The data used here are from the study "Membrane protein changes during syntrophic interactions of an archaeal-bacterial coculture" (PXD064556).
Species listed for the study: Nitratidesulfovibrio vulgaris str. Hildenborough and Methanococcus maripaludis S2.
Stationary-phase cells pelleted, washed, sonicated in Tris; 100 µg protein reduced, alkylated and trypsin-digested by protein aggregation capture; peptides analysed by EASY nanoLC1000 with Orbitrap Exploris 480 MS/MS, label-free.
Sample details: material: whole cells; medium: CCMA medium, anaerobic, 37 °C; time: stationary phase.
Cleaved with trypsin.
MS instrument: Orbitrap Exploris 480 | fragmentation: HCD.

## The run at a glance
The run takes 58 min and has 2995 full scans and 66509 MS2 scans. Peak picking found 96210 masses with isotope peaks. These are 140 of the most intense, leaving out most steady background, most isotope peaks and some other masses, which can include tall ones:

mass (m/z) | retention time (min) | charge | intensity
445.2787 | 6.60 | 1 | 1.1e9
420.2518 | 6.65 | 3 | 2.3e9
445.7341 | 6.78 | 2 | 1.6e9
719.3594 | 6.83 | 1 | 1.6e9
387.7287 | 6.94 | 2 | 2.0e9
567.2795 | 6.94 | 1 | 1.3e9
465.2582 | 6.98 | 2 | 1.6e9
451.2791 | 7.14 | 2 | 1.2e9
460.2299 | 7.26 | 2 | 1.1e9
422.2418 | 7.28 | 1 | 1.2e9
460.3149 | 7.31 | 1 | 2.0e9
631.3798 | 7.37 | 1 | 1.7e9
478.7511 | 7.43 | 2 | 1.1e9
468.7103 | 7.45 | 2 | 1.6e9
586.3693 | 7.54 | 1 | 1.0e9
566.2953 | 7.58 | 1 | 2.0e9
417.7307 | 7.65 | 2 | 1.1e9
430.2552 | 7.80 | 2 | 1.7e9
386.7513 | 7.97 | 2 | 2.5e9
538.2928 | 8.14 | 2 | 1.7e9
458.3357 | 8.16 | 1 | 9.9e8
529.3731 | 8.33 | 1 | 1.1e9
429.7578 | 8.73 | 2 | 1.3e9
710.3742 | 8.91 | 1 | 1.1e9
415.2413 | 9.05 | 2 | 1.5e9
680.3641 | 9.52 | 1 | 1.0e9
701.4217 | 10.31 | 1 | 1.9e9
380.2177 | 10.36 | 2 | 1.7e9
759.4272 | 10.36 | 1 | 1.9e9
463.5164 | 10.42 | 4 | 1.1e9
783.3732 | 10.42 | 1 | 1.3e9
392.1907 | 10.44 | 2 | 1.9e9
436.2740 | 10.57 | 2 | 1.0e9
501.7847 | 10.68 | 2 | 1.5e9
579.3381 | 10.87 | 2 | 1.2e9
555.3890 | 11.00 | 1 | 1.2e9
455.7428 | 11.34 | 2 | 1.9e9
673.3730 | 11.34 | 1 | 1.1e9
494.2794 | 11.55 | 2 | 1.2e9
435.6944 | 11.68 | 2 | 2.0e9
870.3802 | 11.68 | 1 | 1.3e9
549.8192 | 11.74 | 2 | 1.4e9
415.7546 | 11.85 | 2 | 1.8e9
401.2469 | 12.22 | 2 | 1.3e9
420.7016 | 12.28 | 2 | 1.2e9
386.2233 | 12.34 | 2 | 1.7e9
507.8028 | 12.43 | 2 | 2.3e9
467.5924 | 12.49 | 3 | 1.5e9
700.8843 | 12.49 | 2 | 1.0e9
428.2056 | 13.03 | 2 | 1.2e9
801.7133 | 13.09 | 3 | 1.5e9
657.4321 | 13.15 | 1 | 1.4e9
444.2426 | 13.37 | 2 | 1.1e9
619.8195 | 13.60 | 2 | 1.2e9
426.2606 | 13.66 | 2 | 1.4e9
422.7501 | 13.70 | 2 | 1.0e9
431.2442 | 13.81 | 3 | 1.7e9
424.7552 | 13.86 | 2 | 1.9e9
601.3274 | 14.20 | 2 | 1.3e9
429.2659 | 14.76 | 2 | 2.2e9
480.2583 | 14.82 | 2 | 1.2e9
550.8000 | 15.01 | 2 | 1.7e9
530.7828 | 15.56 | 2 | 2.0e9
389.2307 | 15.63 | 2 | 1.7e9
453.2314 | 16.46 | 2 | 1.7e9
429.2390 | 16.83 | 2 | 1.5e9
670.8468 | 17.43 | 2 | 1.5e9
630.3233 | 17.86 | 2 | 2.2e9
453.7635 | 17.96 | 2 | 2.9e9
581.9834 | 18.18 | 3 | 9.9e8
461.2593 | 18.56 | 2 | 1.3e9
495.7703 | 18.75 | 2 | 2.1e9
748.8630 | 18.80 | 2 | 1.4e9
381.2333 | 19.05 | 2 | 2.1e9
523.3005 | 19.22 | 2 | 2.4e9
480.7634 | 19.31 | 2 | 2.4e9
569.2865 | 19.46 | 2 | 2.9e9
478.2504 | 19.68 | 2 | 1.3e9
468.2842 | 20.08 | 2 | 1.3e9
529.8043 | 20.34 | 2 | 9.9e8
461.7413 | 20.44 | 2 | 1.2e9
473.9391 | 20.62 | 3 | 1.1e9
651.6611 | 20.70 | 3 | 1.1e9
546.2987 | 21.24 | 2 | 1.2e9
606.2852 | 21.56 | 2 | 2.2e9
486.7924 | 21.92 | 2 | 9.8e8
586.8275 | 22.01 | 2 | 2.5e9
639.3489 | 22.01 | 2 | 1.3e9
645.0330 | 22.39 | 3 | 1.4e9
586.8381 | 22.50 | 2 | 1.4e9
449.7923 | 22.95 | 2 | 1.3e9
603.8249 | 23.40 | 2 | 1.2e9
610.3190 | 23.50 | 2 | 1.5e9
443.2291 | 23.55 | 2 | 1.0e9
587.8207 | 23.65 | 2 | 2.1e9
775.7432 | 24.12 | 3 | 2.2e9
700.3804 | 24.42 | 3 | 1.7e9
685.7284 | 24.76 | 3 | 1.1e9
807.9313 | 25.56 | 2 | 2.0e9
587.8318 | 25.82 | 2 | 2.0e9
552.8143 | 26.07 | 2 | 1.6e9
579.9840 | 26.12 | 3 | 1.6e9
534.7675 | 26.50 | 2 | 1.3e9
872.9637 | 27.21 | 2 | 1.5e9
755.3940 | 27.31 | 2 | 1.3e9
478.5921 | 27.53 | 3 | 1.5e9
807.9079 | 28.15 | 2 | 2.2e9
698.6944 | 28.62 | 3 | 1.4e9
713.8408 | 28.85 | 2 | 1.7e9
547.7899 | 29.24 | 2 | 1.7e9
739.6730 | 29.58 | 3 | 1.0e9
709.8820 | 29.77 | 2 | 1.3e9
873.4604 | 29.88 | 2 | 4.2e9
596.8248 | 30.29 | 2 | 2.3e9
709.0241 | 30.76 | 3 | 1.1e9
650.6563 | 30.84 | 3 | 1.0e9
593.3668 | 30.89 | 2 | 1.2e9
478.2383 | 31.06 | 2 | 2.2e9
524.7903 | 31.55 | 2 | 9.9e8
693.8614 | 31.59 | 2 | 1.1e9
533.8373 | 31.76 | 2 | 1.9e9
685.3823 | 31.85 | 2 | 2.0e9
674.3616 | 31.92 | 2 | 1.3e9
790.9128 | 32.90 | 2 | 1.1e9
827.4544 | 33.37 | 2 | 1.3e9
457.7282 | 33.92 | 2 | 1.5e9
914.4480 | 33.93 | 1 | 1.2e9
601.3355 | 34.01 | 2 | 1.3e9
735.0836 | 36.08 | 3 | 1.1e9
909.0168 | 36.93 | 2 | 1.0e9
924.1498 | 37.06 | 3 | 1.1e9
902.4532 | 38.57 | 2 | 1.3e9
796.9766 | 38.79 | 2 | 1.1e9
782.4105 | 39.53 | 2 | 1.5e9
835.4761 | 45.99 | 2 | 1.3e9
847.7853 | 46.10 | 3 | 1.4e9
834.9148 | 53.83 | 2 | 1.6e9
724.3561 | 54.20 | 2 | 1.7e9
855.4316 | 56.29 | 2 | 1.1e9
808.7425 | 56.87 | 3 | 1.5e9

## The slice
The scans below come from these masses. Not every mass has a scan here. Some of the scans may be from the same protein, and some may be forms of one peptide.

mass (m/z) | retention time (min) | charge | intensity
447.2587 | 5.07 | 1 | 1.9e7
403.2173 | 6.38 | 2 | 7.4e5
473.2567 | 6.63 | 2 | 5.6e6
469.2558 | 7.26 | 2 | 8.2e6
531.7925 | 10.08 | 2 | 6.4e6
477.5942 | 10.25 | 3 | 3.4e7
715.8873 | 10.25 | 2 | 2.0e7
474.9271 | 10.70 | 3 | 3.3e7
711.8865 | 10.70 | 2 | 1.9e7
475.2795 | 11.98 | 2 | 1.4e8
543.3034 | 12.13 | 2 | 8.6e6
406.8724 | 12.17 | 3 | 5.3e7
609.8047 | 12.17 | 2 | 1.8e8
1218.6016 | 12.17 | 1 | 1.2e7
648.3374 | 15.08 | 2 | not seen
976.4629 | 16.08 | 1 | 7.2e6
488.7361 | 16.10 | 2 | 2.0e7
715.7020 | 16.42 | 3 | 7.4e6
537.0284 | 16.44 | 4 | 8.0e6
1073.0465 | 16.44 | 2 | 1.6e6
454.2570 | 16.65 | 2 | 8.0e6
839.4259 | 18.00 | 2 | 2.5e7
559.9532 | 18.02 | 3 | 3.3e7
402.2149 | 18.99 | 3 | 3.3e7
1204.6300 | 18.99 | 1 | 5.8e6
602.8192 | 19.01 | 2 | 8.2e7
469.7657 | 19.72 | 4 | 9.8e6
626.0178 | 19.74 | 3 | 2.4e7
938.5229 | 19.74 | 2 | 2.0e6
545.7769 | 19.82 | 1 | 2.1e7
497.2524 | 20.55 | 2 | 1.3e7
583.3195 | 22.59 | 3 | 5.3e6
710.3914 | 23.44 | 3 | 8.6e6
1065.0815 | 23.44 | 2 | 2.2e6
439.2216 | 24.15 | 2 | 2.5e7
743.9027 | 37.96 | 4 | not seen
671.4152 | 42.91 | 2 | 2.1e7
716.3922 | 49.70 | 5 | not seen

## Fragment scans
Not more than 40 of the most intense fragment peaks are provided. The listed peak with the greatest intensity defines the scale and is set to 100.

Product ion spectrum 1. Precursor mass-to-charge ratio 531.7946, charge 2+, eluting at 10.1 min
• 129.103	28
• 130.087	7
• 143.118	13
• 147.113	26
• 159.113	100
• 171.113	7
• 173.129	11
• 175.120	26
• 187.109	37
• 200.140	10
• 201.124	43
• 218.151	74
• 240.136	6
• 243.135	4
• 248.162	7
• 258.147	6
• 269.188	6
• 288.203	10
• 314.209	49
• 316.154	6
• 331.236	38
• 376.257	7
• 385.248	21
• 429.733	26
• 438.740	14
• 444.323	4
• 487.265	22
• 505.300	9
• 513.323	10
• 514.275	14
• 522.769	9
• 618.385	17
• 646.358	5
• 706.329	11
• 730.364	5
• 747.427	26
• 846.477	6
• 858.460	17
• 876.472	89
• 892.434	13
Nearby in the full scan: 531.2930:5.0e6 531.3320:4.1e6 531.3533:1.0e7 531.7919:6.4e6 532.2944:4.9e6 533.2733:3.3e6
Fragment assignments: 147.113 y1 | 248.162 y2 | 376.257 y3 | 505.300 y4 | 618.385 y5 | 747.427 y6 | 876.472 y7 | 438.740 y7++ | 187.109 b2 | 316.154 b3 | 129.103 y1-H2O | 130.087 y1-NH3 | 858.460 y7-H2O | 429.733 y7-H2O++ | 159.113 a2 | 240.136 internal-EK-H2O | 243.135 internal-EL | 258.147 internal-EK
Top candidate: SVEELEKTK (prob. 90%)
Source protein: Prefoldin subunit alpha (pfdA, Q6LX82, Methanococcus maripaludis)

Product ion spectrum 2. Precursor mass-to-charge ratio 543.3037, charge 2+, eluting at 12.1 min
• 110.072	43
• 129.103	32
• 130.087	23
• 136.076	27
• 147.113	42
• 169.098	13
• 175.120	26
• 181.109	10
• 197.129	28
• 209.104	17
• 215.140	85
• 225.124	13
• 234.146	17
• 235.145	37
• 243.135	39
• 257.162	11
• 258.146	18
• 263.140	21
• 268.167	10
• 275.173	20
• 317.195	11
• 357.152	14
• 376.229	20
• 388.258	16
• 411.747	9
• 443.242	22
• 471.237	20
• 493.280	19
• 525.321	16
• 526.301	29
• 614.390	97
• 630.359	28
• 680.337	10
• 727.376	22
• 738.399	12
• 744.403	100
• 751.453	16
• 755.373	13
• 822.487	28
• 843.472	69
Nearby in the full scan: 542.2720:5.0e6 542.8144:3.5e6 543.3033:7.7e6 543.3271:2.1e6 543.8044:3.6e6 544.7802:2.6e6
Fragment assignments: 147.113 y1 | 275.173 y2 | 388.258 y3 | 630.359 y5 | 744.403 y6 | 843.472 y7 | 243.135 b2 | 129.103 y1-H2O | 130.087 y1-NH3 | 257.162 y2-H2O | 258.146 y2-NH3 | 727.376 y6-NH3 | 225.124 b2-H2O | 680.337 b6-H2O | 215.140 a2 | 357.152 internal-NNQ
Top candidate: ELVNNQIQK (prob. 99%)
Source protein: Prefoldin subunit alpha (pfdA, Q6LX82, Methanococcus maripaludis)
Another precursor seems to contribute: VYAHPVALSK, 2+, precursor 542.81. Ions: 234.146 y2 | 263.140 b2 | 471.237 b4 | 614.390 y6 | 738.399 b7 | 751.453 y7 | 822.487 y8

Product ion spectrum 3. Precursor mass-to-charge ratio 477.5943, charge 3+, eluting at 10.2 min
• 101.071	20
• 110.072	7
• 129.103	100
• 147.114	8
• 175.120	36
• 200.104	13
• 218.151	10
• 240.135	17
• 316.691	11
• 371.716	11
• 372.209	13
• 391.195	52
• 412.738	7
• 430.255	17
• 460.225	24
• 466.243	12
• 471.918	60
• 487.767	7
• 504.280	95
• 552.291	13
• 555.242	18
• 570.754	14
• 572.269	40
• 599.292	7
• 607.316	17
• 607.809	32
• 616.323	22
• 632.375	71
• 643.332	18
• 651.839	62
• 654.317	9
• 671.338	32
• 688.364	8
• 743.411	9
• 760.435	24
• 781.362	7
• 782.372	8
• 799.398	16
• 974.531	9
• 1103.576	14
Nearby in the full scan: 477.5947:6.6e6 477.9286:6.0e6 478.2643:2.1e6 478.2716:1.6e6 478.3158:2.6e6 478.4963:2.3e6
Fragment assignments: 175.120 y1 | 391.195 y3 | 504.280 y4 | 632.375 y5 | 316.691 y5++ | 760.435 y6 | 430.255 y7++ | 974.531 y8 | 487.767 y8++ | 1103.576 y9 | 552.291 y9++ | 616.323 y10++ | 651.839 y11++ | 572.269 b5 | 671.338 b6 | 799.398 b7 | 743.411 y6-NH3 | 371.716 y6-H2O++ | 372.209 y6-NH3++ | 607.316 y10-H2O++ | 607.809 y10-NH3++ | 643.332 y11-NH3++ | 555.242 b5-NH3 | 654.317 b6-NH3 | 782.372 b7-NH3 | 471.918 p-NH3+++ | 200.104 internal-AQ | 101.071 imm Q
Top candidate: KAQEDVQKLTDR (prob. 99%)
Source protein: Ribosome-recycling factor (frr, Q72DQ9, Nitratidesulfovibrio vulgaris)

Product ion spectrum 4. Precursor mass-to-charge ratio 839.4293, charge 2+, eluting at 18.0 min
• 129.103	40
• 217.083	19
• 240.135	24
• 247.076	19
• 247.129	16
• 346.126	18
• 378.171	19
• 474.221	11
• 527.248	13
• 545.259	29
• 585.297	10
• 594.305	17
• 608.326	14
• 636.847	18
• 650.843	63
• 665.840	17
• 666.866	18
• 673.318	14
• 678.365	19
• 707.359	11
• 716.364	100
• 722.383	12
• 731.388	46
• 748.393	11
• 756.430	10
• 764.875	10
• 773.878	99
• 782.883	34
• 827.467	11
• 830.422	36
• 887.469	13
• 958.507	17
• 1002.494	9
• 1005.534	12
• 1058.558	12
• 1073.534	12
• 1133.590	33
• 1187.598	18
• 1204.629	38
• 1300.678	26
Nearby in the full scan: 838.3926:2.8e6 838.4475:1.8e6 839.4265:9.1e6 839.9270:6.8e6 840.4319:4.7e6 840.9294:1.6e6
Fragment assignments: 247.129 y2 | 378.171 y3 | 748.393 y6 | 1005.534 y8 | 1133.590 y10 | 1204.629 y11 | 666.866 y12++ | 731.388 y13++ | 217.083 b2 | 346.126 b3 | 474.221 b4 | 545.259 b5 | 673.318 b7 | 1058.558 b10 | 1187.598 b11 | 594.305 b11++ | 1300.678 b12 | 650.843 b12++ | 716.364 b13++ | 773.878 b14++ | 722.383 y13-H2O++ | 527.248 b5-H2O | 585.297 b11-H2O++ | 707.359 b13-H2O++ | 764.875 b14-H2O++ | 830.422 p-H2O++ | 247.076 internal-MD
Top candidate: TDEKAGAKEKEIMDI (prob. 99%)
Source protein: Ribosome-recycling factor (frr, Q72DQ9, Nitratidesulfovibrio vulgaris)

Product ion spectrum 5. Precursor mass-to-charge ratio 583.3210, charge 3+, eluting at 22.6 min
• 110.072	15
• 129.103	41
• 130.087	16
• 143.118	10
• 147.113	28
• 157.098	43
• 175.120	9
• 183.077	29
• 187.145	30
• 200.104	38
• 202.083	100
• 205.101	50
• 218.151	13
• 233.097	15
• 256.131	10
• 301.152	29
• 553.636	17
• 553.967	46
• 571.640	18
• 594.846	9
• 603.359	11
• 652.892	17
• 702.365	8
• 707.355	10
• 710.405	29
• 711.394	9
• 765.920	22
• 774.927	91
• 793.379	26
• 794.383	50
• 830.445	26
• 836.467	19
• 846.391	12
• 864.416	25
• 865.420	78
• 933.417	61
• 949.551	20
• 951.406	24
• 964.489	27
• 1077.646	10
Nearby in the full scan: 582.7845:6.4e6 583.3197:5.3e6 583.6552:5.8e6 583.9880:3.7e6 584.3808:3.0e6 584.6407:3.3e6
Fragment assignments: 147.113 y1 | 218.151 y2 | 836.467 y7 | 949.551 y8 | 1077.646 y9 | 603.359 y10++ | 652.892 y11++ | 710.405 y12++ | 774.927 y13++ | 200.104 b2 | 129.103 y1-H2O | 130.087 y1-NH3 | 594.846 y10-NH3++ | 765.920 y13-H2O++ | 830.445 y14-NH3++ | 183.077 b2-NH3 | 301.152 a3
Top candidate: AQEDVQKLTDRFVAK (prob. 99%)
Source protein: Ribosome-recycling factor (frr, Q72DQ9, Nitratidesulfovibrio vulgaris)

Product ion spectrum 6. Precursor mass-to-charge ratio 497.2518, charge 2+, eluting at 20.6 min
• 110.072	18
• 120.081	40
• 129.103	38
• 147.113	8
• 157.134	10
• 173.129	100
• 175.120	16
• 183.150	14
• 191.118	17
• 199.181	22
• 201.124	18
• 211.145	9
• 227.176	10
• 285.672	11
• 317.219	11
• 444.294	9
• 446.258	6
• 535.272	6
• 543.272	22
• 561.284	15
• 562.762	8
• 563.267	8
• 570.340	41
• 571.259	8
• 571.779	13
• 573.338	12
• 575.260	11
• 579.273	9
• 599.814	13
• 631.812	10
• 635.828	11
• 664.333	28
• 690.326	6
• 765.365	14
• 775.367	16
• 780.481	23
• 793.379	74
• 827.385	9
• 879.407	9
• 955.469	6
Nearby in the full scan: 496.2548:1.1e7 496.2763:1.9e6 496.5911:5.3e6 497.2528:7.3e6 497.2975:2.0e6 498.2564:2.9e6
Fragment assignments: 147.113 y1 | 317.219 y3 | 446.258 y4 | 664.333 y6 | 793.379 y7 | 201.124 b2 | 129.103 y1-H2O | 775.367 y7-H2O | 173.129 a2
Top candidate: SIESMEGLK (prob. 99%)
Source protein: Prefoldin subunit alpha (pfdA, Q6LX82, Methanococcus maripaludis)

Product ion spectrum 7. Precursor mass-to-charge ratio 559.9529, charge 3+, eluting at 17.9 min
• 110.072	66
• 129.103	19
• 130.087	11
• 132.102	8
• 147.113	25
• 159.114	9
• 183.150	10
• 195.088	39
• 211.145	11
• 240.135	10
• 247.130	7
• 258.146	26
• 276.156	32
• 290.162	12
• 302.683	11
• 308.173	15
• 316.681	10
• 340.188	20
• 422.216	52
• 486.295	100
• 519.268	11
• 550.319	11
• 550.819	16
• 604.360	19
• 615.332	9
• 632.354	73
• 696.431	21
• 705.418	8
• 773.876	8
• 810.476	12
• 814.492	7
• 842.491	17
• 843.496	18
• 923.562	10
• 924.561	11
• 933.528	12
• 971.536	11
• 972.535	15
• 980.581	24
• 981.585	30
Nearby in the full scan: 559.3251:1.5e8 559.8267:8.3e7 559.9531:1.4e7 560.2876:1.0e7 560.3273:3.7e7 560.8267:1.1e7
Fragment assignments: 132.102 y1 | 247.130 y2 | 773.876 b14++
Top candidate: TDEKAGAKEKEIMDI (prob. 60%)
Source protein: Ribosome-recycling factor (frr, Q72DQ9, Nitratidesulfovibrio vulgaris), if the peptide is right

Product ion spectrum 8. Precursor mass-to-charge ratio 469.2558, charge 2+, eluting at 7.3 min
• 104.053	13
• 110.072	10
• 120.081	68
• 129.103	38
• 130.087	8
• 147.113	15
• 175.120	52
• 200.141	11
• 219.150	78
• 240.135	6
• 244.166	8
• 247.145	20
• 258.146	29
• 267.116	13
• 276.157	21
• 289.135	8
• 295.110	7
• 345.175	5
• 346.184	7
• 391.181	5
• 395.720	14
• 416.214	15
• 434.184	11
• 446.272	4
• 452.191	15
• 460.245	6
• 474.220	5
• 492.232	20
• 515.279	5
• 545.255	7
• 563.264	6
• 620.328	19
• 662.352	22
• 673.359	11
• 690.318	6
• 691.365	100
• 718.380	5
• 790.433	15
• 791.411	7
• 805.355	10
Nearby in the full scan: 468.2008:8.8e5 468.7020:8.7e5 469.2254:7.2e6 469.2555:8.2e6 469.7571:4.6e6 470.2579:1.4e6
Fragment assignments: 147.113 y1 | 276.157 y2 | 391.181 y3 | 492.232 y4 | 620.328 y5 | 691.365 y6 | 346.184 y6++ | 790.433 y7 | 395.720 y7++ | 247.145 b2 | 662.352 b6 | 129.103 y1-H2O | 130.087 y1-NH3 | 258.146 y2-H2O | 474.220 y4-H2O | 673.359 y6-H2O | 219.150 a2 | 460.245 p-H2O++ | 200.141 internal-AK | 416.214 internal-AKTD | 120.081 imm F
Top candidate: FVAKTDEK (prob. 99%)
Source protein: Ribosome-recycling factor (frr, Q72DQ9, Nitratidesulfovibrio vulgaris)

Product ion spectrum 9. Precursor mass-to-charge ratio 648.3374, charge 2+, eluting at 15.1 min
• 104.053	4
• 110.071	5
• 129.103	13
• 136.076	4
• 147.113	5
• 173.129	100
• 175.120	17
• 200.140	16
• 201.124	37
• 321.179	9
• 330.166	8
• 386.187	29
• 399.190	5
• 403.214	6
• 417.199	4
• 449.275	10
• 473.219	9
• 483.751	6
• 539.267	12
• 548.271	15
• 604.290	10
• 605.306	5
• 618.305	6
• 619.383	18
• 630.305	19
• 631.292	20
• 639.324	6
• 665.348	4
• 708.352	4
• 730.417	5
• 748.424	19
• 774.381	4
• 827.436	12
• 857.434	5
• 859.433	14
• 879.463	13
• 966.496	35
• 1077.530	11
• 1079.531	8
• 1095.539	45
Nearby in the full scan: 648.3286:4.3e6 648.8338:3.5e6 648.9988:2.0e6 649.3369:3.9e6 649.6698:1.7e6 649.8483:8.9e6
Relative to scan 6, this peptide measures about 302.17 Da heavier. Shared peaks include scan 6's b2 and y1. Shifted by that mass: scan 6's y3 to 619.383 (y6 here), y4 to 748.424 (y7 here), y6 to 966.496 (y9 here), y7 to 1095.539 (y10 here).
Fragment assignments: 147.113 y1 | 321.179 y3 | 449.275 y4 | 619.383 y6 | 748.424 y7 | 879.463 y8 | 966.496 y9 | 483.751 y9++ | 1095.539 y10 | 548.271 y10++ | 201.124 b2 | 330.166 b3 | 417.199 b4 | 129.103 y1-H2O | 730.417 y7-H2O | 1077.530 y10-H2O | 539.267 y10-H2O++ | 399.190 b4-H2O | 173.129 a2 | 639.324 p-H2O++ | 104.053 imm M
Top candidate: SIESMEGLKSSK (prob. 90%)
Source protein: Prefoldin subunit alpha (pfdA, Q6LX82, Methanococcus maripaludis)

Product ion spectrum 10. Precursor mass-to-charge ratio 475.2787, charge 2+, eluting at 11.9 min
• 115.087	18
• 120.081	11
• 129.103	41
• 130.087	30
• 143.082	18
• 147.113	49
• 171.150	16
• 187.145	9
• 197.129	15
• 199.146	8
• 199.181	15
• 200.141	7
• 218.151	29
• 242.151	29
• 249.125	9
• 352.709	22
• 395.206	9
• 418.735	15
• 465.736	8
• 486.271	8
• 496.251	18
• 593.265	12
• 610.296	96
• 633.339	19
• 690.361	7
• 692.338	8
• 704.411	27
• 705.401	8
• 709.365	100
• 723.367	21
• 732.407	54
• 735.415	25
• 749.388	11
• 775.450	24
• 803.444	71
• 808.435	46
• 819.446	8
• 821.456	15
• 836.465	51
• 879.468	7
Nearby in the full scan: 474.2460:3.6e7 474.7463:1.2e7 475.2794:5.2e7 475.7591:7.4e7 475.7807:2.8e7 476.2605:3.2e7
Compared with scan 5, this peptide measures about 798.40 Da lighter. Recurring here: that scan's y1, y2 and y7.
Fragment assignments: 147.113 y1 | 218.151 y2 | 735.415 y6 | 836.465 y7 | 418.735 y7++ | 486.271 b4 | 633.339 b5 | 732.407 b6 | 803.444 b7 | 129.103 y1-H2O | 130.087 y1-NH3 | 200.141 y2-H2O | 819.446 y7-NH3 | 197.129 b2-H2O | 187.145 a2 | 704.411 a6 | 775.450 a7 | 120.081 imm F
Top candidate: LTDRFVAK (prob. 99%)
Source protein: Ribosome-recycling factor (frr, Q72DQ9, Nitratidesulfovibrio vulgaris)

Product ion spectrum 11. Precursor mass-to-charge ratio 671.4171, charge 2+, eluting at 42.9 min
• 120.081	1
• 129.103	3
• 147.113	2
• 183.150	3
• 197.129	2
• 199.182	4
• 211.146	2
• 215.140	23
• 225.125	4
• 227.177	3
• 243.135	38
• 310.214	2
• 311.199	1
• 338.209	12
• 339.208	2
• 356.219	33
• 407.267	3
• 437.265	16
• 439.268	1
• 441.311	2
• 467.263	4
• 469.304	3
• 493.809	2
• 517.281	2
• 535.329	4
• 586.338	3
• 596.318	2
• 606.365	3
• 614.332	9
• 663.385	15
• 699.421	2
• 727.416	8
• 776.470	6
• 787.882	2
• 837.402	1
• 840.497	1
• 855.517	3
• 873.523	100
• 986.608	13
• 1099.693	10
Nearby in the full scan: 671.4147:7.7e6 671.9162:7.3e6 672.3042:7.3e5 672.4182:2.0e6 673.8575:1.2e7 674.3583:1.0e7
Fragment assignments: 147.113 y1 | 407.267 y3 | 535.329 y5 | 606.365 y6 | 663.385 y7 | 776.470 y8 | 873.523 y9 | 437.265 y9++ | 986.608 y10 | 493.809 y10++ | 1099.693 y11 | 243.135 b2 | 356.219 b3 | 469.304 b4 | 129.103 y1-H2O | 225.125 b2-H2O | 338.209 b3-H2O | 215.140 a2 | 441.311 a4 | 183.150 internal-LP-CO | 199.182 internal-IL-CO | 211.146 internal-LP | 227.177 internal-IL | 467.263 internal-PLGAGA | 120.081 imm F
Top candidate: EILLPLGAGAFIK (prob. 99%)
Source protein: Prefoldin subunit alpha (pfdA, Q6LX82, Methanococcus maripaludis)

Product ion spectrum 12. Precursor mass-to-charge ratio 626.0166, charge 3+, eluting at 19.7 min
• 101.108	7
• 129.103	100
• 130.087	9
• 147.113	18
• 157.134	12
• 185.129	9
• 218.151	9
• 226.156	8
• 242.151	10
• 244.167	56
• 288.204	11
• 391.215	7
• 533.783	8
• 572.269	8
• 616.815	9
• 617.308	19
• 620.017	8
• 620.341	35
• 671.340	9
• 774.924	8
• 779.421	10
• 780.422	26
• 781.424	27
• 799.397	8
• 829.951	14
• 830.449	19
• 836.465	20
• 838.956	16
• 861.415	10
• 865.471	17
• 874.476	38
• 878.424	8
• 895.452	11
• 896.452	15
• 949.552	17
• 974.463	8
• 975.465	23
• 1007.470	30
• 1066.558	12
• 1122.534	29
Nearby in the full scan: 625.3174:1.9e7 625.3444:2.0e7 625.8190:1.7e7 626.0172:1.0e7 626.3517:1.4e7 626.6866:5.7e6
Relative to scan 5, this peptide measures about 128.09 Da heavier. Recurring here: that scan's y1, y2, y7, y8 and y13++.
Fragment assignments: 147.113 y1 | 218.151 y2 | 836.465 y7 | 949.552 y8 | 774.924 y13++ | 838.956 y14++ | 874.476 y15++ | 572.269 b5 | 671.340 b6 | 799.397 b7 | 780.422 b13++ | 829.951 b14++ | 865.471 b15++ | 129.103 y1-H2O | 130.087 y1-NH3 | 830.449 y14-NH3++ | 101.108 a1 | 620.017 p-H2O+++ | 620.341 p-NH3+++
Top candidate: KAQEDVQKLTDRFVAK (prob. 99%)
Source protein: Ribosome-recycling factor (frr, Q72DQ9, Nitratidesulfovibrio vulgaris)

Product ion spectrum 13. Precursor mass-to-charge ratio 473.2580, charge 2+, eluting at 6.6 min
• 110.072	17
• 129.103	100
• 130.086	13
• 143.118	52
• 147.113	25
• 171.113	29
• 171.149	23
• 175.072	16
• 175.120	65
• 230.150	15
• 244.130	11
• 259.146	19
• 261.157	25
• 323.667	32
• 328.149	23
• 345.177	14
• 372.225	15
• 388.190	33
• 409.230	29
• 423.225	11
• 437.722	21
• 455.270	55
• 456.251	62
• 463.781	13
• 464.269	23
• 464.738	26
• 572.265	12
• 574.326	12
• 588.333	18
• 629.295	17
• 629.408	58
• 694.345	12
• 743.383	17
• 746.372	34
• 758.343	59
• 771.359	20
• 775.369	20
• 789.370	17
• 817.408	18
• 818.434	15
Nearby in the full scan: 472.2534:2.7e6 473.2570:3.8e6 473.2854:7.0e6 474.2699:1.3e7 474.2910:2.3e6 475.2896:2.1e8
Fragment assignments: 147.113 y1 | 746.372 y6 | 817.408 y7 | 572.265 b5 | 129.103 y1-H2O | 130.086 y1-NH3 | 464.738 p-NH3++
Top candidate: KAQEDVQK (prob. 80%)
Source protein: Ribosome-recycling factor (frr, Q72DQ9, Nitratidesulfovibrio vulgaris), if the peptide is right

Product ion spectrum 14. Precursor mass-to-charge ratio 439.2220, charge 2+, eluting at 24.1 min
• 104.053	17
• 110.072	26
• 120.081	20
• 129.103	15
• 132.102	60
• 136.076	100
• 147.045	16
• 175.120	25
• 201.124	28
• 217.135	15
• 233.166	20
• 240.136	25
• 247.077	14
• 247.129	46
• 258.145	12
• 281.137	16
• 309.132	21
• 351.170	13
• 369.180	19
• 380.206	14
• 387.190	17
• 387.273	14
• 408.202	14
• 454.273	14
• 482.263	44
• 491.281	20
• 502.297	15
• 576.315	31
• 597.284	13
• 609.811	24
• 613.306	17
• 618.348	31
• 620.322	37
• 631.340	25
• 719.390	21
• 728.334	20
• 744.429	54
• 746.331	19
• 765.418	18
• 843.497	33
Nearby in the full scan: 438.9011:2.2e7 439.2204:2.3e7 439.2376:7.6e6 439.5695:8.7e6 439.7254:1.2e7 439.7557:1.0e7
Compared with scan 4, this peptide measures about 800.41 Da lighter. Recurring here: scan 4's y2. Moved by the same mass: scan 4's b10 to 258.145 (b2 here), b11 to 387.190 (b3 here).
Fragment assignments: 132.102 y1 | 247.129 y2 | 258.145 b2 | 387.190 b3 | 746.331 b6 | 240.136 b2-H2O | 369.180 b3-H2O | 482.263 b4-H2O | 613.306 b5-H2O | 728.334 b6-H2O | 104.053 imm M
Top candidate: EKEIMDI (prob. 70%)
Source protein: Ribosome-recycling factor (frr, Q72DQ9, Nitratidesulfovibrio vulgaris), if the peptide is right
Another precursor seems to contribute: YGGGHVIEDLVR, 3+, precursor 438.90. Ions: 175.120 y1 | 387.273 y3 | 502.297 y4 | 631.340 y5 | 744.429 y6 | 843.497 y7

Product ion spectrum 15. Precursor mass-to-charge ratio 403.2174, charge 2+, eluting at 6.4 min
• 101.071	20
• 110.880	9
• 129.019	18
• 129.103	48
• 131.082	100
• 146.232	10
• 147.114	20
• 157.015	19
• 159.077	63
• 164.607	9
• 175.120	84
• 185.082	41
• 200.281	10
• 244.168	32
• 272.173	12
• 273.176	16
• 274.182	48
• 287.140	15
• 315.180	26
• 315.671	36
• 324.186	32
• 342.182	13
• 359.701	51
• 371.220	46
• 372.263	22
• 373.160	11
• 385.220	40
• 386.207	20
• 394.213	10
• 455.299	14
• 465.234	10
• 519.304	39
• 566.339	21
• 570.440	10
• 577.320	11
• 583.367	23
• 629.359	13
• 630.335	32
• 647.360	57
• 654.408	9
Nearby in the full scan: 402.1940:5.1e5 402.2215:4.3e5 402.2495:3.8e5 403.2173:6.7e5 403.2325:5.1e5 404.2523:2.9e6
Fragment assignments: 147.114 y1 | 244.168 y2 | 372.263 y3 | 519.304 y4 | 647.360 y5 | 324.186 y5++ | 359.701 y6++ | 159.077 b2 | 287.140 b3 | 129.103 y1-H2O | 455.299 y4-CH4SO | 630.335 y5-NH3 | 315.671 y5-NH3++ | 131.082 a2 | 371.220 p-CH4SO++ | 394.213 p-H2O++ | 101.071 imm Q
Top candidate: SAQM[Oxidation]KPK (prob. 99%)
Source protein: Prefoldin subunit alpha (pfdA, Q6LX82, Methanococcus maripaludis)

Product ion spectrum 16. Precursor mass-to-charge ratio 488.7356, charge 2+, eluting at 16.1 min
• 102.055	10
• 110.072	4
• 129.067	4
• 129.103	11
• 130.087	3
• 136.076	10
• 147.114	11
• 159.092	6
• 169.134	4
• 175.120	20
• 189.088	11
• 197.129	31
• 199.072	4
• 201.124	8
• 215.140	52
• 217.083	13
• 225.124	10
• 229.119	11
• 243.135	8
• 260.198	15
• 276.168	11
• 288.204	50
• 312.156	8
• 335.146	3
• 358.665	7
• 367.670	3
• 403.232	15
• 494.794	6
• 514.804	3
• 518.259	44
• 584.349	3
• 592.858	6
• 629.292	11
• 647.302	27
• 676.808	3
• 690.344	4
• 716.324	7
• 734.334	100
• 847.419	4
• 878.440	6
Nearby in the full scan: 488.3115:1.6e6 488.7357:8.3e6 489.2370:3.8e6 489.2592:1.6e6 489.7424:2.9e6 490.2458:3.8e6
Fragment assignments: 175.120 y1 | 288.204 y2 | 403.232 y3 | 518.259 y4 | 647.302 y5 | 734.334 y6 | 367.670 y6++ | 847.419 y7 | 243.135 b2 | 629.292 y5-H2O | 716.324 y6-H2O | 358.665 y6-H2O++ | 225.124 b2-H2O | 312.156 b3-H2O | 102.055 a1 | 215.140 a2 | 189.088 internal-SE-CO | 199.072 internal-SE-H2O | 201.124 internal-LS | 217.083 internal-SE | 229.119 internal-DL
Top candidate: ELSEDDLR (prob. 99%)
Source protein: Ribosome-recycling factor (frr, Q72DQ9, Nitratidesulfovibrio vulgaris)

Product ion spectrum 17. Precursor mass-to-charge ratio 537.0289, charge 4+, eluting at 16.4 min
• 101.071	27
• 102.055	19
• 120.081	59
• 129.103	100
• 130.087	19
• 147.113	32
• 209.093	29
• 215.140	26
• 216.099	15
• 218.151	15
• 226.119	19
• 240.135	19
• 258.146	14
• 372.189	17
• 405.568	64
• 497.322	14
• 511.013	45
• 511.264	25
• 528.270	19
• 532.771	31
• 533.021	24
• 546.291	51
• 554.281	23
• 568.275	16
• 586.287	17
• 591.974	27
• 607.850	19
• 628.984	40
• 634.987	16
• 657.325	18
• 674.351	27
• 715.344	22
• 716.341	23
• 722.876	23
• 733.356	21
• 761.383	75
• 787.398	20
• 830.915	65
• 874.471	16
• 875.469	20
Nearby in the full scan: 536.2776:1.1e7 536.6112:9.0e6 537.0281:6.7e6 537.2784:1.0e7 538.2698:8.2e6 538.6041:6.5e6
Fragment assignments: 147.113 y1 | 607.850 y10++ | 405.568 y10+++ | 722.876 y12++ | 787.398 y13++ | 830.915 y14++ | 554.281 y14+++ | 591.974 y15+++ | 634.987 y16+++ | 372.189 b3 | 129.103 y1-H2O | 130.087 y1-NH3 | 258.146 y2-NH3 | 226.119 b2-NH3 | 532.771 p-NH3++++ | 101.071 imm Q | 102.055 imm E | 533.021 p-NH3++++ isotope
Top candidate: NKELSEDDLRKAQEDVQK (prob. 90%)
Source protein: Ribosome-recycling factor (frr, Q72DQ9, Nitratidesulfovibrio vulgaris)
Another precursor seems to contribute: EKEQAFLSQAQEAK, 3+, precursor 536.28. Ions: 218.151 y2 | 546.291 y5 | 586.287 b5 | 674.351 y6 | 733.356 b6 | 761.383 y7 | 874.471 y8

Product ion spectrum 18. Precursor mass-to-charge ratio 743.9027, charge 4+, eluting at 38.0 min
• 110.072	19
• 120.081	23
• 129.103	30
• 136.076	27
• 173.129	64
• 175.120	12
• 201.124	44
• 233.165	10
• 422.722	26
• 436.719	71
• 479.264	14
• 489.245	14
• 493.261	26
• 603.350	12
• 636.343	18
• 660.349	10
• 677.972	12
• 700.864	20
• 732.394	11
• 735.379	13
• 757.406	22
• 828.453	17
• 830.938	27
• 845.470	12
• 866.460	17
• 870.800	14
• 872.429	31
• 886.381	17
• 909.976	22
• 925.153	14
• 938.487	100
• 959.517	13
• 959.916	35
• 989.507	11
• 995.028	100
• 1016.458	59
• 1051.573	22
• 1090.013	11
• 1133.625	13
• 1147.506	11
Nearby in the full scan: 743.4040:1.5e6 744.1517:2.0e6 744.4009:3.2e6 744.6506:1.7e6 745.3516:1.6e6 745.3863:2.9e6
Fragment assignments: none made
Top candidate: not identified

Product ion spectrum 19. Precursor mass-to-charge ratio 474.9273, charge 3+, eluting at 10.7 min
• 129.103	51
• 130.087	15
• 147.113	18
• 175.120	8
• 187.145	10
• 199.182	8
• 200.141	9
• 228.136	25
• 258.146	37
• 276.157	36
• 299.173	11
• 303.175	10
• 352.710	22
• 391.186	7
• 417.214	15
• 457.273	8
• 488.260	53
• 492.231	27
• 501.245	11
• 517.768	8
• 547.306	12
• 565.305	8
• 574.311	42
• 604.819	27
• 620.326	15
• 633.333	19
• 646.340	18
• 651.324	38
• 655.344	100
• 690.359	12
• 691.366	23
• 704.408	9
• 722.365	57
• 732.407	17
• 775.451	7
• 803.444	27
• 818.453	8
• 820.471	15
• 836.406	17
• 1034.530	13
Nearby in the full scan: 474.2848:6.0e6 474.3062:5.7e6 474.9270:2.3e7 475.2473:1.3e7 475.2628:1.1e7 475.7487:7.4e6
Against scan 10, the neutral mass is about 473.22 Da heavier. Recurring here: scan 10's b5, b6, b7 and y1. Moved by the same mass, divided by the ion's charge: scan 10's y2 to 691.366 (y6 here), y7++ to 655.344 (y11++ here).
Fragment assignments: 147.113 y1 | 276.157 y2 | 391.186 y3 | 492.231 y4 | 620.326 y5 | 691.366 y6 | 547.306 y9++ | 604.819 y10++ | 655.344 y11++ | 633.333 b5 | 732.407 b6 | 803.444 b7 | 574.311 b10++ | 129.103 y1-H2O | 130.087 y1-NH3 | 258.146 y2-H2O | 646.340 y11-H2O++ | 457.273 b8-H2O++ | 565.305 b10-H2O++ | 187.145 a2 | 704.408 a6 | 775.451 a7 | 200.141 internal-AK
Top candidate: LTDRFVAKTDEK (prob. 99%)
Source protein: Ribosome-recycling factor (frr, Q72DQ9, Nitratidesulfovibrio vulgaris)
Another precursor seems to contribute: LNAYGANAR, 2+, precursor 475.25. Ions: 175.120 y1 | 228.136 b2 | 299.173 b3 | 488.260 y5 | 651.324 y6 | 722.365 y7 | 836.406 y8

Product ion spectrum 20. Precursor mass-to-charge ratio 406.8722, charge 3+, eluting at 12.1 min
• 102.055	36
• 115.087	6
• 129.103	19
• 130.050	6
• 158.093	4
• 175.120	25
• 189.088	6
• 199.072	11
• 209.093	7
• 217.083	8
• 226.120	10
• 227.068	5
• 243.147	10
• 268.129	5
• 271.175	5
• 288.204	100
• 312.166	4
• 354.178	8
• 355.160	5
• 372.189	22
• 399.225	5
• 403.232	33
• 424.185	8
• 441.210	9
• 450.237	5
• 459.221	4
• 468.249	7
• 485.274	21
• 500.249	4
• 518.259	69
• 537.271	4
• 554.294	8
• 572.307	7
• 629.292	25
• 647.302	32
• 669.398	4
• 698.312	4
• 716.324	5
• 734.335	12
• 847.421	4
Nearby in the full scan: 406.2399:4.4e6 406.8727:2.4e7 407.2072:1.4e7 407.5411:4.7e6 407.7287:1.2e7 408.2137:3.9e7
Against scan 16, the neutral mass is about 242.14 Da heavier. Recurring here: that scan's y1, y2, y3, y4, y5, y6 and y7. Moved by the same mass: that scan's b2 to 485.274 (b4 here).
Fragment assignments: 175.120 y1 | 288.204 y2 | 403.232 y3 | 518.259 y4 | 647.302 y5 | 734.335 y6 | 847.421 y7 | 243.147 b2 | 372.189 b3 | 485.274 b4 | 572.307 b5 | 158.093 y1-NH3 | 271.175 y2-NH3 | 500.249 y4-H2O | 629.292 y5-H2O | 716.324 y6-H2O | 226.120 b2-NH3 | 354.178 b3-H2O | 355.160 b3-NH3 | 468.249 b4-NH3 | 554.294 b5-H2O | 189.088 internal-SE-CO | 199.072 internal-SE-H2O | 217.083 internal-SE | 102.055 imm E
Top candidate: NKELSEDDLR (prob. 99%)
Source protein: Ribosome-recycling factor (frr, Q72DQ9, Nitratidesulfovibrio vulgaris)

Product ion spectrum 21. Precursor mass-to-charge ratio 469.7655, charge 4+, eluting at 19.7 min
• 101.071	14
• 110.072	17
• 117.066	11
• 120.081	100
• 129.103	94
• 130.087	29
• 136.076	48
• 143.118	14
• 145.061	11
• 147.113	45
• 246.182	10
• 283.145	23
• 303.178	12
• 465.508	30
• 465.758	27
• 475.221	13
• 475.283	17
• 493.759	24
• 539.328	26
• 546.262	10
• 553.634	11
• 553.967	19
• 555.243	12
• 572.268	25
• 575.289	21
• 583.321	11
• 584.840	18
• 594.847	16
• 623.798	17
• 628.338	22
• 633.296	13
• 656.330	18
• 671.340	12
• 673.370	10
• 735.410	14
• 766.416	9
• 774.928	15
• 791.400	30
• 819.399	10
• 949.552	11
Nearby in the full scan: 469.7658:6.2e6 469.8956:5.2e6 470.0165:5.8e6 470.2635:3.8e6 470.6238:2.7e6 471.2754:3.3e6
The same neutral mass as scan 12, at another charge and at about the same time. Shared peaks include that scan's b5, b6, y1, y8 and y13++.
Fragment assignments: 147.113 y1 | 735.410 y6 | 949.552 y8 | 475.283 y8++ | 539.328 y9++ | 774.928 y13++ | 583.321 y15+++ | 572.268 b5 | 671.340 b6 | 553.634 b14+++ | 129.103 y1-H2O | 130.087 y1-NH3 | 594.847 y10-NH3++ | 766.416 y13-NH3++ | 555.243 b5-NH3 | 465.508 p-NH3++++ | 101.071 imm Q | 120.081 imm F | 465.758 p-NH3++++ isotope | 553.967 b14+++ isotope
Top candidate: KAQEDVQKLTDRFVAK (prob. 99%)
Source protein: Ribosome-recycling factor (frr, Q72DQ9, Nitratidesulfovibrio vulgaris)

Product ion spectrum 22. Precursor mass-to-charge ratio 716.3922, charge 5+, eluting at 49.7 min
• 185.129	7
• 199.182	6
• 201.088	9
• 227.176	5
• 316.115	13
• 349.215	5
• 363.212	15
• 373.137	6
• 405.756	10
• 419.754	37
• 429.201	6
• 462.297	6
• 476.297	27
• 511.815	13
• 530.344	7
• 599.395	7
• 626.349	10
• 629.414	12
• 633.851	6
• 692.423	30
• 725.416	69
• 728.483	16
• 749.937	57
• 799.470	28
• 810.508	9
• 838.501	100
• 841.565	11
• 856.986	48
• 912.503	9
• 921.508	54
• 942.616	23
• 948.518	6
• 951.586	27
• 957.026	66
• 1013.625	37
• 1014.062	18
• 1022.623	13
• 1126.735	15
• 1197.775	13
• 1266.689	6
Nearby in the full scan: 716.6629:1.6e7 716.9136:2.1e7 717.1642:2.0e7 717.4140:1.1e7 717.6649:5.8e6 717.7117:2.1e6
Fragment assignments: none made
Top candidate: not identified
Some peaks fit a peptide that may have been co-isolated: MQRPLVIIAEDVDGEALATLVVNKLR, 4+, precursor 716.66. Ions: 530.344 y4 | 626.349 b5 | 725.416 b6 | 728.483 y6 | 838.501 b7 | 841.565 y7 | 942.616 y8 | 951.586 b8 | 1022.623 b9 | 1126.735 y10 | 1197.775 y11 | 1266.689 b11

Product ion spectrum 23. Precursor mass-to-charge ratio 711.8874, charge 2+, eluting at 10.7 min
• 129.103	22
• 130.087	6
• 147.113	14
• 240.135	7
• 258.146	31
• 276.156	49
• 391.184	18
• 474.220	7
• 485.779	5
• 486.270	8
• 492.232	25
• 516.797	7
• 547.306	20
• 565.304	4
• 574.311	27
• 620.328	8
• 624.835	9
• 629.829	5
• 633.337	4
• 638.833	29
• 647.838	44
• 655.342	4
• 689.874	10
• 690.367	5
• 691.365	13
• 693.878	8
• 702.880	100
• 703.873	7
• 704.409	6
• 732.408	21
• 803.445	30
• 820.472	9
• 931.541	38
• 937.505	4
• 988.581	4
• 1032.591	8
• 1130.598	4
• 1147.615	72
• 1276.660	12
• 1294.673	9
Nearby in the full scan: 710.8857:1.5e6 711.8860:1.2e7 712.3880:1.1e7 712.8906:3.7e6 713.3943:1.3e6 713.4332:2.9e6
Same neutral mass as scan 19, at another charge and at about the same time. Shared peaks include that scan's y1, y2, y3, y4, y5, y6, y9++ and y11++.
Fragment assignments: 147.113 y1 | 276.156 y2 | 391.184 y3 | 492.232 y4 | 620.328 y5 | 691.365 y6 | 937.505 y8 | 547.306 y9++ | 655.342 y11++ | 486.270 b4 | 633.337 b5 | 732.408 b6 | 803.445 b7 | 931.541 b8 | 1032.591 b9 | 516.797 b9++ | 1147.615 b10 | 574.311 b10++ | 1276.660 b11 | 638.833 b11++ | 129.103 y1-H2O | 130.087 y1-NH3 | 258.146 y2-H2O | 474.220 y4-H2O | 1130.598 b10-NH3 | 565.304 b10-H2O++ | 629.829 b11-H2O++ | 704.409 a6 | 702.880 p-H2O++
Top candidate: LTDRFVAKTDEK (prob. 99%)
Source protein: Ribosome-recycling factor (frr, Q72DQ9, Nitratidesulfovibrio vulgaris)

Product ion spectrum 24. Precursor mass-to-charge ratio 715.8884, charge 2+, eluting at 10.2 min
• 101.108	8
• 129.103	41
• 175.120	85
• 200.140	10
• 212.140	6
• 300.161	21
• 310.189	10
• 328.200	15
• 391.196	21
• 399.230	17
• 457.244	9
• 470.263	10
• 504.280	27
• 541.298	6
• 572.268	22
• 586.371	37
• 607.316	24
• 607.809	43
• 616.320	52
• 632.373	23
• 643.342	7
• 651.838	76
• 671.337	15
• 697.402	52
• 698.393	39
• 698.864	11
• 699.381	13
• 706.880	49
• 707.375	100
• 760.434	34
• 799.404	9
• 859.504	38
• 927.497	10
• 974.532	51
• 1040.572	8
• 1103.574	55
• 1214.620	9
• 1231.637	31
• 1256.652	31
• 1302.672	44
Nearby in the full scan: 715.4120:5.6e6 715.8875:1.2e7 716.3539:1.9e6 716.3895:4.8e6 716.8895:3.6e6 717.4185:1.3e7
The same neutral mass as scan 3, in a different charge state and at about the same time. The peaks in common include that scan's y3, y4, y5, y6, y8, y9, y10++ and y11++.
Fragment assignments: 175.120 y1 | 391.196 y3 | 504.280 y4 | 632.373 y5 | 760.434 y6 | 859.504 y7 | 974.532 y8 | 1103.574 y9 | 1231.637 y10 | 616.320 y10++ | 1302.672 y11 | 651.838 y11++ | 200.140 b2 | 328.200 b3 | 457.244 b4 | 572.268 b5 | 671.337 b6 | 799.404 b7 | 927.497 b8 | 1040.572 b9 | 1256.652 b11 | 607.316 y10-H2O++ | 607.809 y10-NH3++ | 310.189 b3-H2O | 101.108 a1 | 643.342 a6 | 706.880 p-H2O++ | 707.375 p-NH3++
Top candidate: KAQEDVQKLTDR (prob. 99%)
Source protein: Ribosome-recycling factor (frr, Q72DQ9, Nitratidesulfovibrio vulgaris)

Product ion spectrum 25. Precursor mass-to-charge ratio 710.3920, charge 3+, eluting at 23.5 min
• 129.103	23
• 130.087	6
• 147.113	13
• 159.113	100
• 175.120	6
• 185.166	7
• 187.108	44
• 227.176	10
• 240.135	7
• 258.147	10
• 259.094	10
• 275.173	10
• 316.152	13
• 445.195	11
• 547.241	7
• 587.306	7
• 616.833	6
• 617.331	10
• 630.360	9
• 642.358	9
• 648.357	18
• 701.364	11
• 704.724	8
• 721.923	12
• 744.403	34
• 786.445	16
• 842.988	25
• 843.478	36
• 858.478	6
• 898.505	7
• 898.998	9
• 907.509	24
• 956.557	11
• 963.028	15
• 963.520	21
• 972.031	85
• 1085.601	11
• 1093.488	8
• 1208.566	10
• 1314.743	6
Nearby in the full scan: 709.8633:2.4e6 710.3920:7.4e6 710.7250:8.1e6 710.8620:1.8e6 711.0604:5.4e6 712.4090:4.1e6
Against scan 2, the neutral mass is about 1043.56 Da heavier. Shared peaks include that scan's y1, y2, y5, y6 and y7.
Fragment assignments: 147.113 y1 | 275.173 y2 | 630.360 y5 | 744.403 y6 | 843.478 y7 | 956.557 y8 | 1085.601 y9 | 1314.743 y11 | 721.923 y12++ | 786.445 y13++ | 842.988 y14++ | 907.509 y15++ | 972.031 y16++ | 648.357 y16+++ | 187.108 b2 | 316.152 b3 | 445.195 b4 | 587.306 b10++ | 129.103 y1-H2O | 130.087 y1-NH3 | 258.147 y2-NH3 | 898.505 y15-H2O++ | 898.998 y15-NH3++ | 963.028 y16-H2O++ | 963.520 y16-NH3++ | 159.113 a2 | 259.094 internal-EE
Top candidate: SVEELEKTKELVNNQIQK (prob. 99%)
Source protein: Prefoldin subunit alpha (pfdA, Q6LX82, Methanococcus maripaludis)

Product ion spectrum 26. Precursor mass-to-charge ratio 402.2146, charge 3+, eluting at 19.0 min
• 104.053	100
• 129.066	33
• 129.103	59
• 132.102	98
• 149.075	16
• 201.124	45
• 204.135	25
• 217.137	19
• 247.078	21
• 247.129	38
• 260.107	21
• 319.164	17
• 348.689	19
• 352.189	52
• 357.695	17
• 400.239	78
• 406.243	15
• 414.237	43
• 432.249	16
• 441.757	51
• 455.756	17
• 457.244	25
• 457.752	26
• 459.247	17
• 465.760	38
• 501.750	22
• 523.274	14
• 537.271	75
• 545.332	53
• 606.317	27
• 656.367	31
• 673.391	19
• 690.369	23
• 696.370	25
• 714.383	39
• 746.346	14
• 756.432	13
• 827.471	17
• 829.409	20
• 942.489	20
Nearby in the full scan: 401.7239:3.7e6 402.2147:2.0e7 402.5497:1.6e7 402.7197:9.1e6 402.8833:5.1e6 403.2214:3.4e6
Against scan 4, the neutral mass is about 473.22 Da lighter. Shared peaks include that scan's y2. Shifted by that mass, divided by the ion's charge: that scan's b11 to 714.383 (b7 here), b11++ to 357.695 (b7++ here), b12 to 827.471 (b8 here), b12++ to 414.237 (b8++ here), b14++ to 537.271 (b10++ here).
Fragment assignments: 132.102 y1 | 247.129 y2 | 129.066 b2 | 457.244 b5 | 714.383 b7 | 357.695 b7++ | 827.471 b8 | 414.237 b8++ | 537.271 b10++ | 696.370 b7-H2O | 348.689 b7-H2O++ | 247.078 internal-MD | 104.053 imm M
Top candidate: AGAKEKEIMDI (prob. 99%)
Source protein: Ribosome-recycling factor (frr, Q72DQ9, Nitratidesulfovibrio vulgaris)

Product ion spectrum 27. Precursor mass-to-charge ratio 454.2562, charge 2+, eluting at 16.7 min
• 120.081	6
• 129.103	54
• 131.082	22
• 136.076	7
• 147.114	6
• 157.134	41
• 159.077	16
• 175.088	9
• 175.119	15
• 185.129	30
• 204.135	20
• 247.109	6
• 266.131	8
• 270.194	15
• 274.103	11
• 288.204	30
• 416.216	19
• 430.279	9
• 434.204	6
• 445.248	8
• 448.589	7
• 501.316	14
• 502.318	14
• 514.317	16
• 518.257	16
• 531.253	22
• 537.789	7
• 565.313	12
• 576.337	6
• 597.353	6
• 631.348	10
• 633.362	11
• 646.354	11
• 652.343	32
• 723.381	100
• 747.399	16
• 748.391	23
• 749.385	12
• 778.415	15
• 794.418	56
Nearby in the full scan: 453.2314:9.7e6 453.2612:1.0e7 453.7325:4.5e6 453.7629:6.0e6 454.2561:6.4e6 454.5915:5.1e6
Fragment assignments: 175.119 y1 | 565.313 y4 | 652.343 y5 | 723.381 y6 | 794.418 y7 | 185.129 b2 | 157.134 a2 | 445.248 p-H2O++ | 131.082 internal-AS-CO | 159.077 internal-AS | 136.076 imm Y
Top candidate: LAASNLYR (prob. 99%)
Source protein: Flagellar protein FliS (DVU_0862, Q72DR7, Nitratidesulfovibrio vulgaris)

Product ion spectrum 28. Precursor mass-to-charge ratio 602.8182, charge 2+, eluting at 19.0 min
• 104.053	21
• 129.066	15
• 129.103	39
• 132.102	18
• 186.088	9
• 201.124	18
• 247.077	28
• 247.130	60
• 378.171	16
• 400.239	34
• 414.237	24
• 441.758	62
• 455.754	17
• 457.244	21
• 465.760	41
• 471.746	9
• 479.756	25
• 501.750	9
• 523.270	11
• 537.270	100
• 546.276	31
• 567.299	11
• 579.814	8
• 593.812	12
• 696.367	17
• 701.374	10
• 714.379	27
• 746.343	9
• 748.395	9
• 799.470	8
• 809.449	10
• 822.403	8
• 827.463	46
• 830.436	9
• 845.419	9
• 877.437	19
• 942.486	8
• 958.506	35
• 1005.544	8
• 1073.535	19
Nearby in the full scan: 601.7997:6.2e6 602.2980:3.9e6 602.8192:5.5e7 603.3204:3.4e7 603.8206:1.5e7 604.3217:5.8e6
The same neutral mass as scan 26, at another charge and at about the same time. The peaks in common include that scan's b2, b5, b7, b8, b8++, b10++, y1 and y2.
Fragment assignments: 132.102 y1 | 247.130 y2 | 378.171 y3 | 748.395 y6 | 877.437 y7 | 567.299 y10++ | 129.066 b2 | 457.244 b5 | 714.379 b7 | 827.463 b8 | 414.237 b8++ | 958.506 b9 | 479.756 b9++ | 1073.535 b10 | 537.270 b10++ | 696.367 b7-H2O | 809.449 b8-H2O | 799.470 a8 | 593.812 p-H2O++ | 247.077 internal-MD | 104.053 imm M
Top candidate: AGAKEKEIMDI (prob. 99%)
Source protein: Ribosome-recycling factor (frr, Q72DQ9, Nitratidesulfovibrio vulgaris)

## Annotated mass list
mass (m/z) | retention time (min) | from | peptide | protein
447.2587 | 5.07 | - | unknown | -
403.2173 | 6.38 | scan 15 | SAQM[Oxidation]KPK | pfdA
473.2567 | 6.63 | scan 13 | KAQEDVQK (uncertain) | frr, if the peptide is right
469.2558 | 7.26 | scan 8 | FVAKTDEK | frr
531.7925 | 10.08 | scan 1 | SVEELEKTK | pfdA
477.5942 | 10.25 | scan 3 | KAQEDVQKLTDR | frr
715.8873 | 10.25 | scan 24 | KAQEDVQKLTDR | frr
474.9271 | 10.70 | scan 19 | LTDRFVAKTDEK | frr
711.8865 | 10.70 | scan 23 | LTDRFVAKTDEK | frr
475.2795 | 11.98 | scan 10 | LTDRFVAK | frr
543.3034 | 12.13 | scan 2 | ELVNNQIQK | pfdA
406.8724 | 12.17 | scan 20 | NKELSEDDLR | frr
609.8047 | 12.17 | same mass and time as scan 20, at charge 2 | NKELSEDDLR | frr
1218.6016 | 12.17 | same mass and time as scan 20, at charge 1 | NKELSEDDLR | frr
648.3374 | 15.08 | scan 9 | SIESMEGLKSSK | pfdA
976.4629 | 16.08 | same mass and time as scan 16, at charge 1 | ELSEDDLR | frr
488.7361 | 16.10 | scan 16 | ELSEDDLR | frr
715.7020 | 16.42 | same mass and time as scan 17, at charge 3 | NKELSEDDLRKAQEDVQK | frr
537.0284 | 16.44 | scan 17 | NKELSEDDLRKAQEDVQK | frr
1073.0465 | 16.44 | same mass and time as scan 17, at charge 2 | NKELSEDDLRKAQEDVQK | frr
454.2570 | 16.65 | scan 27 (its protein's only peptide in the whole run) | LAASNLYR | Flagellar protein FliS (Q72DR7) (rests on one peptide)
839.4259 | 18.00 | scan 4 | TDEKAGAKEKEIMDI | frr
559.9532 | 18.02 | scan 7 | TDEKAGAKEKEIMDI (uncertain) | frr, if the peptide is right
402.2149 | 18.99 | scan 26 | AGAKEKEIMDI | frr
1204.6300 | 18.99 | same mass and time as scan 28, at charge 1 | AGAKEKEIMDI | frr
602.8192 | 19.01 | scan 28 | AGAKEKEIMDI | frr
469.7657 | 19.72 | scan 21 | KAQEDVQKLTDRFVAK | frr
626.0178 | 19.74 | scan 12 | KAQEDVQKLTDRFVAK | frr
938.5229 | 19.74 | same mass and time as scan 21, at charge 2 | KAQEDVQKLTDRFVAK | frr
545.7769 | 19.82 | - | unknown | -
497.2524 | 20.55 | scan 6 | SIESMEGLK | pfdA
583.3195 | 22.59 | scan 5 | AQEDVQKLTDRFVAK | frr
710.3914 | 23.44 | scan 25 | SVEELEKTKELVNNQIQK | pfdA
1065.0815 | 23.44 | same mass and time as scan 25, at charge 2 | SVEELEKTKELVNNQIQK | pfdA
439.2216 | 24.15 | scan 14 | EKEIMDI (uncertain) | frr, if the peptide is right
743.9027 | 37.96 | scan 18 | unknown | -
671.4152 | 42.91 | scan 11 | EILLPLGAGAFIK | pfdA
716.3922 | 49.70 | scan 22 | unknown | -

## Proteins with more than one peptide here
- Scans 1, 2, 6, 9, 11, 15 and 25: 7 peptides of Prefoldin subunit alpha (pfdA, Q6LX82, Methanococcus maripaludis). These scans cover residues 39-63, 96-113 and 136-142 of its 144 residues.
- Scans 3, 4, 5, 8, 10, 12, 16, 17, 19, 20, 21, 23, 24, 26 and 28: 11 peptides of Ribosome-recycling factor (frr, Q72DQ9, Nitratidesulfovibrio vulgaris). These scans cover residues 146-186 of its 186 residues. Scans 7, 13 and 14 may belong here too.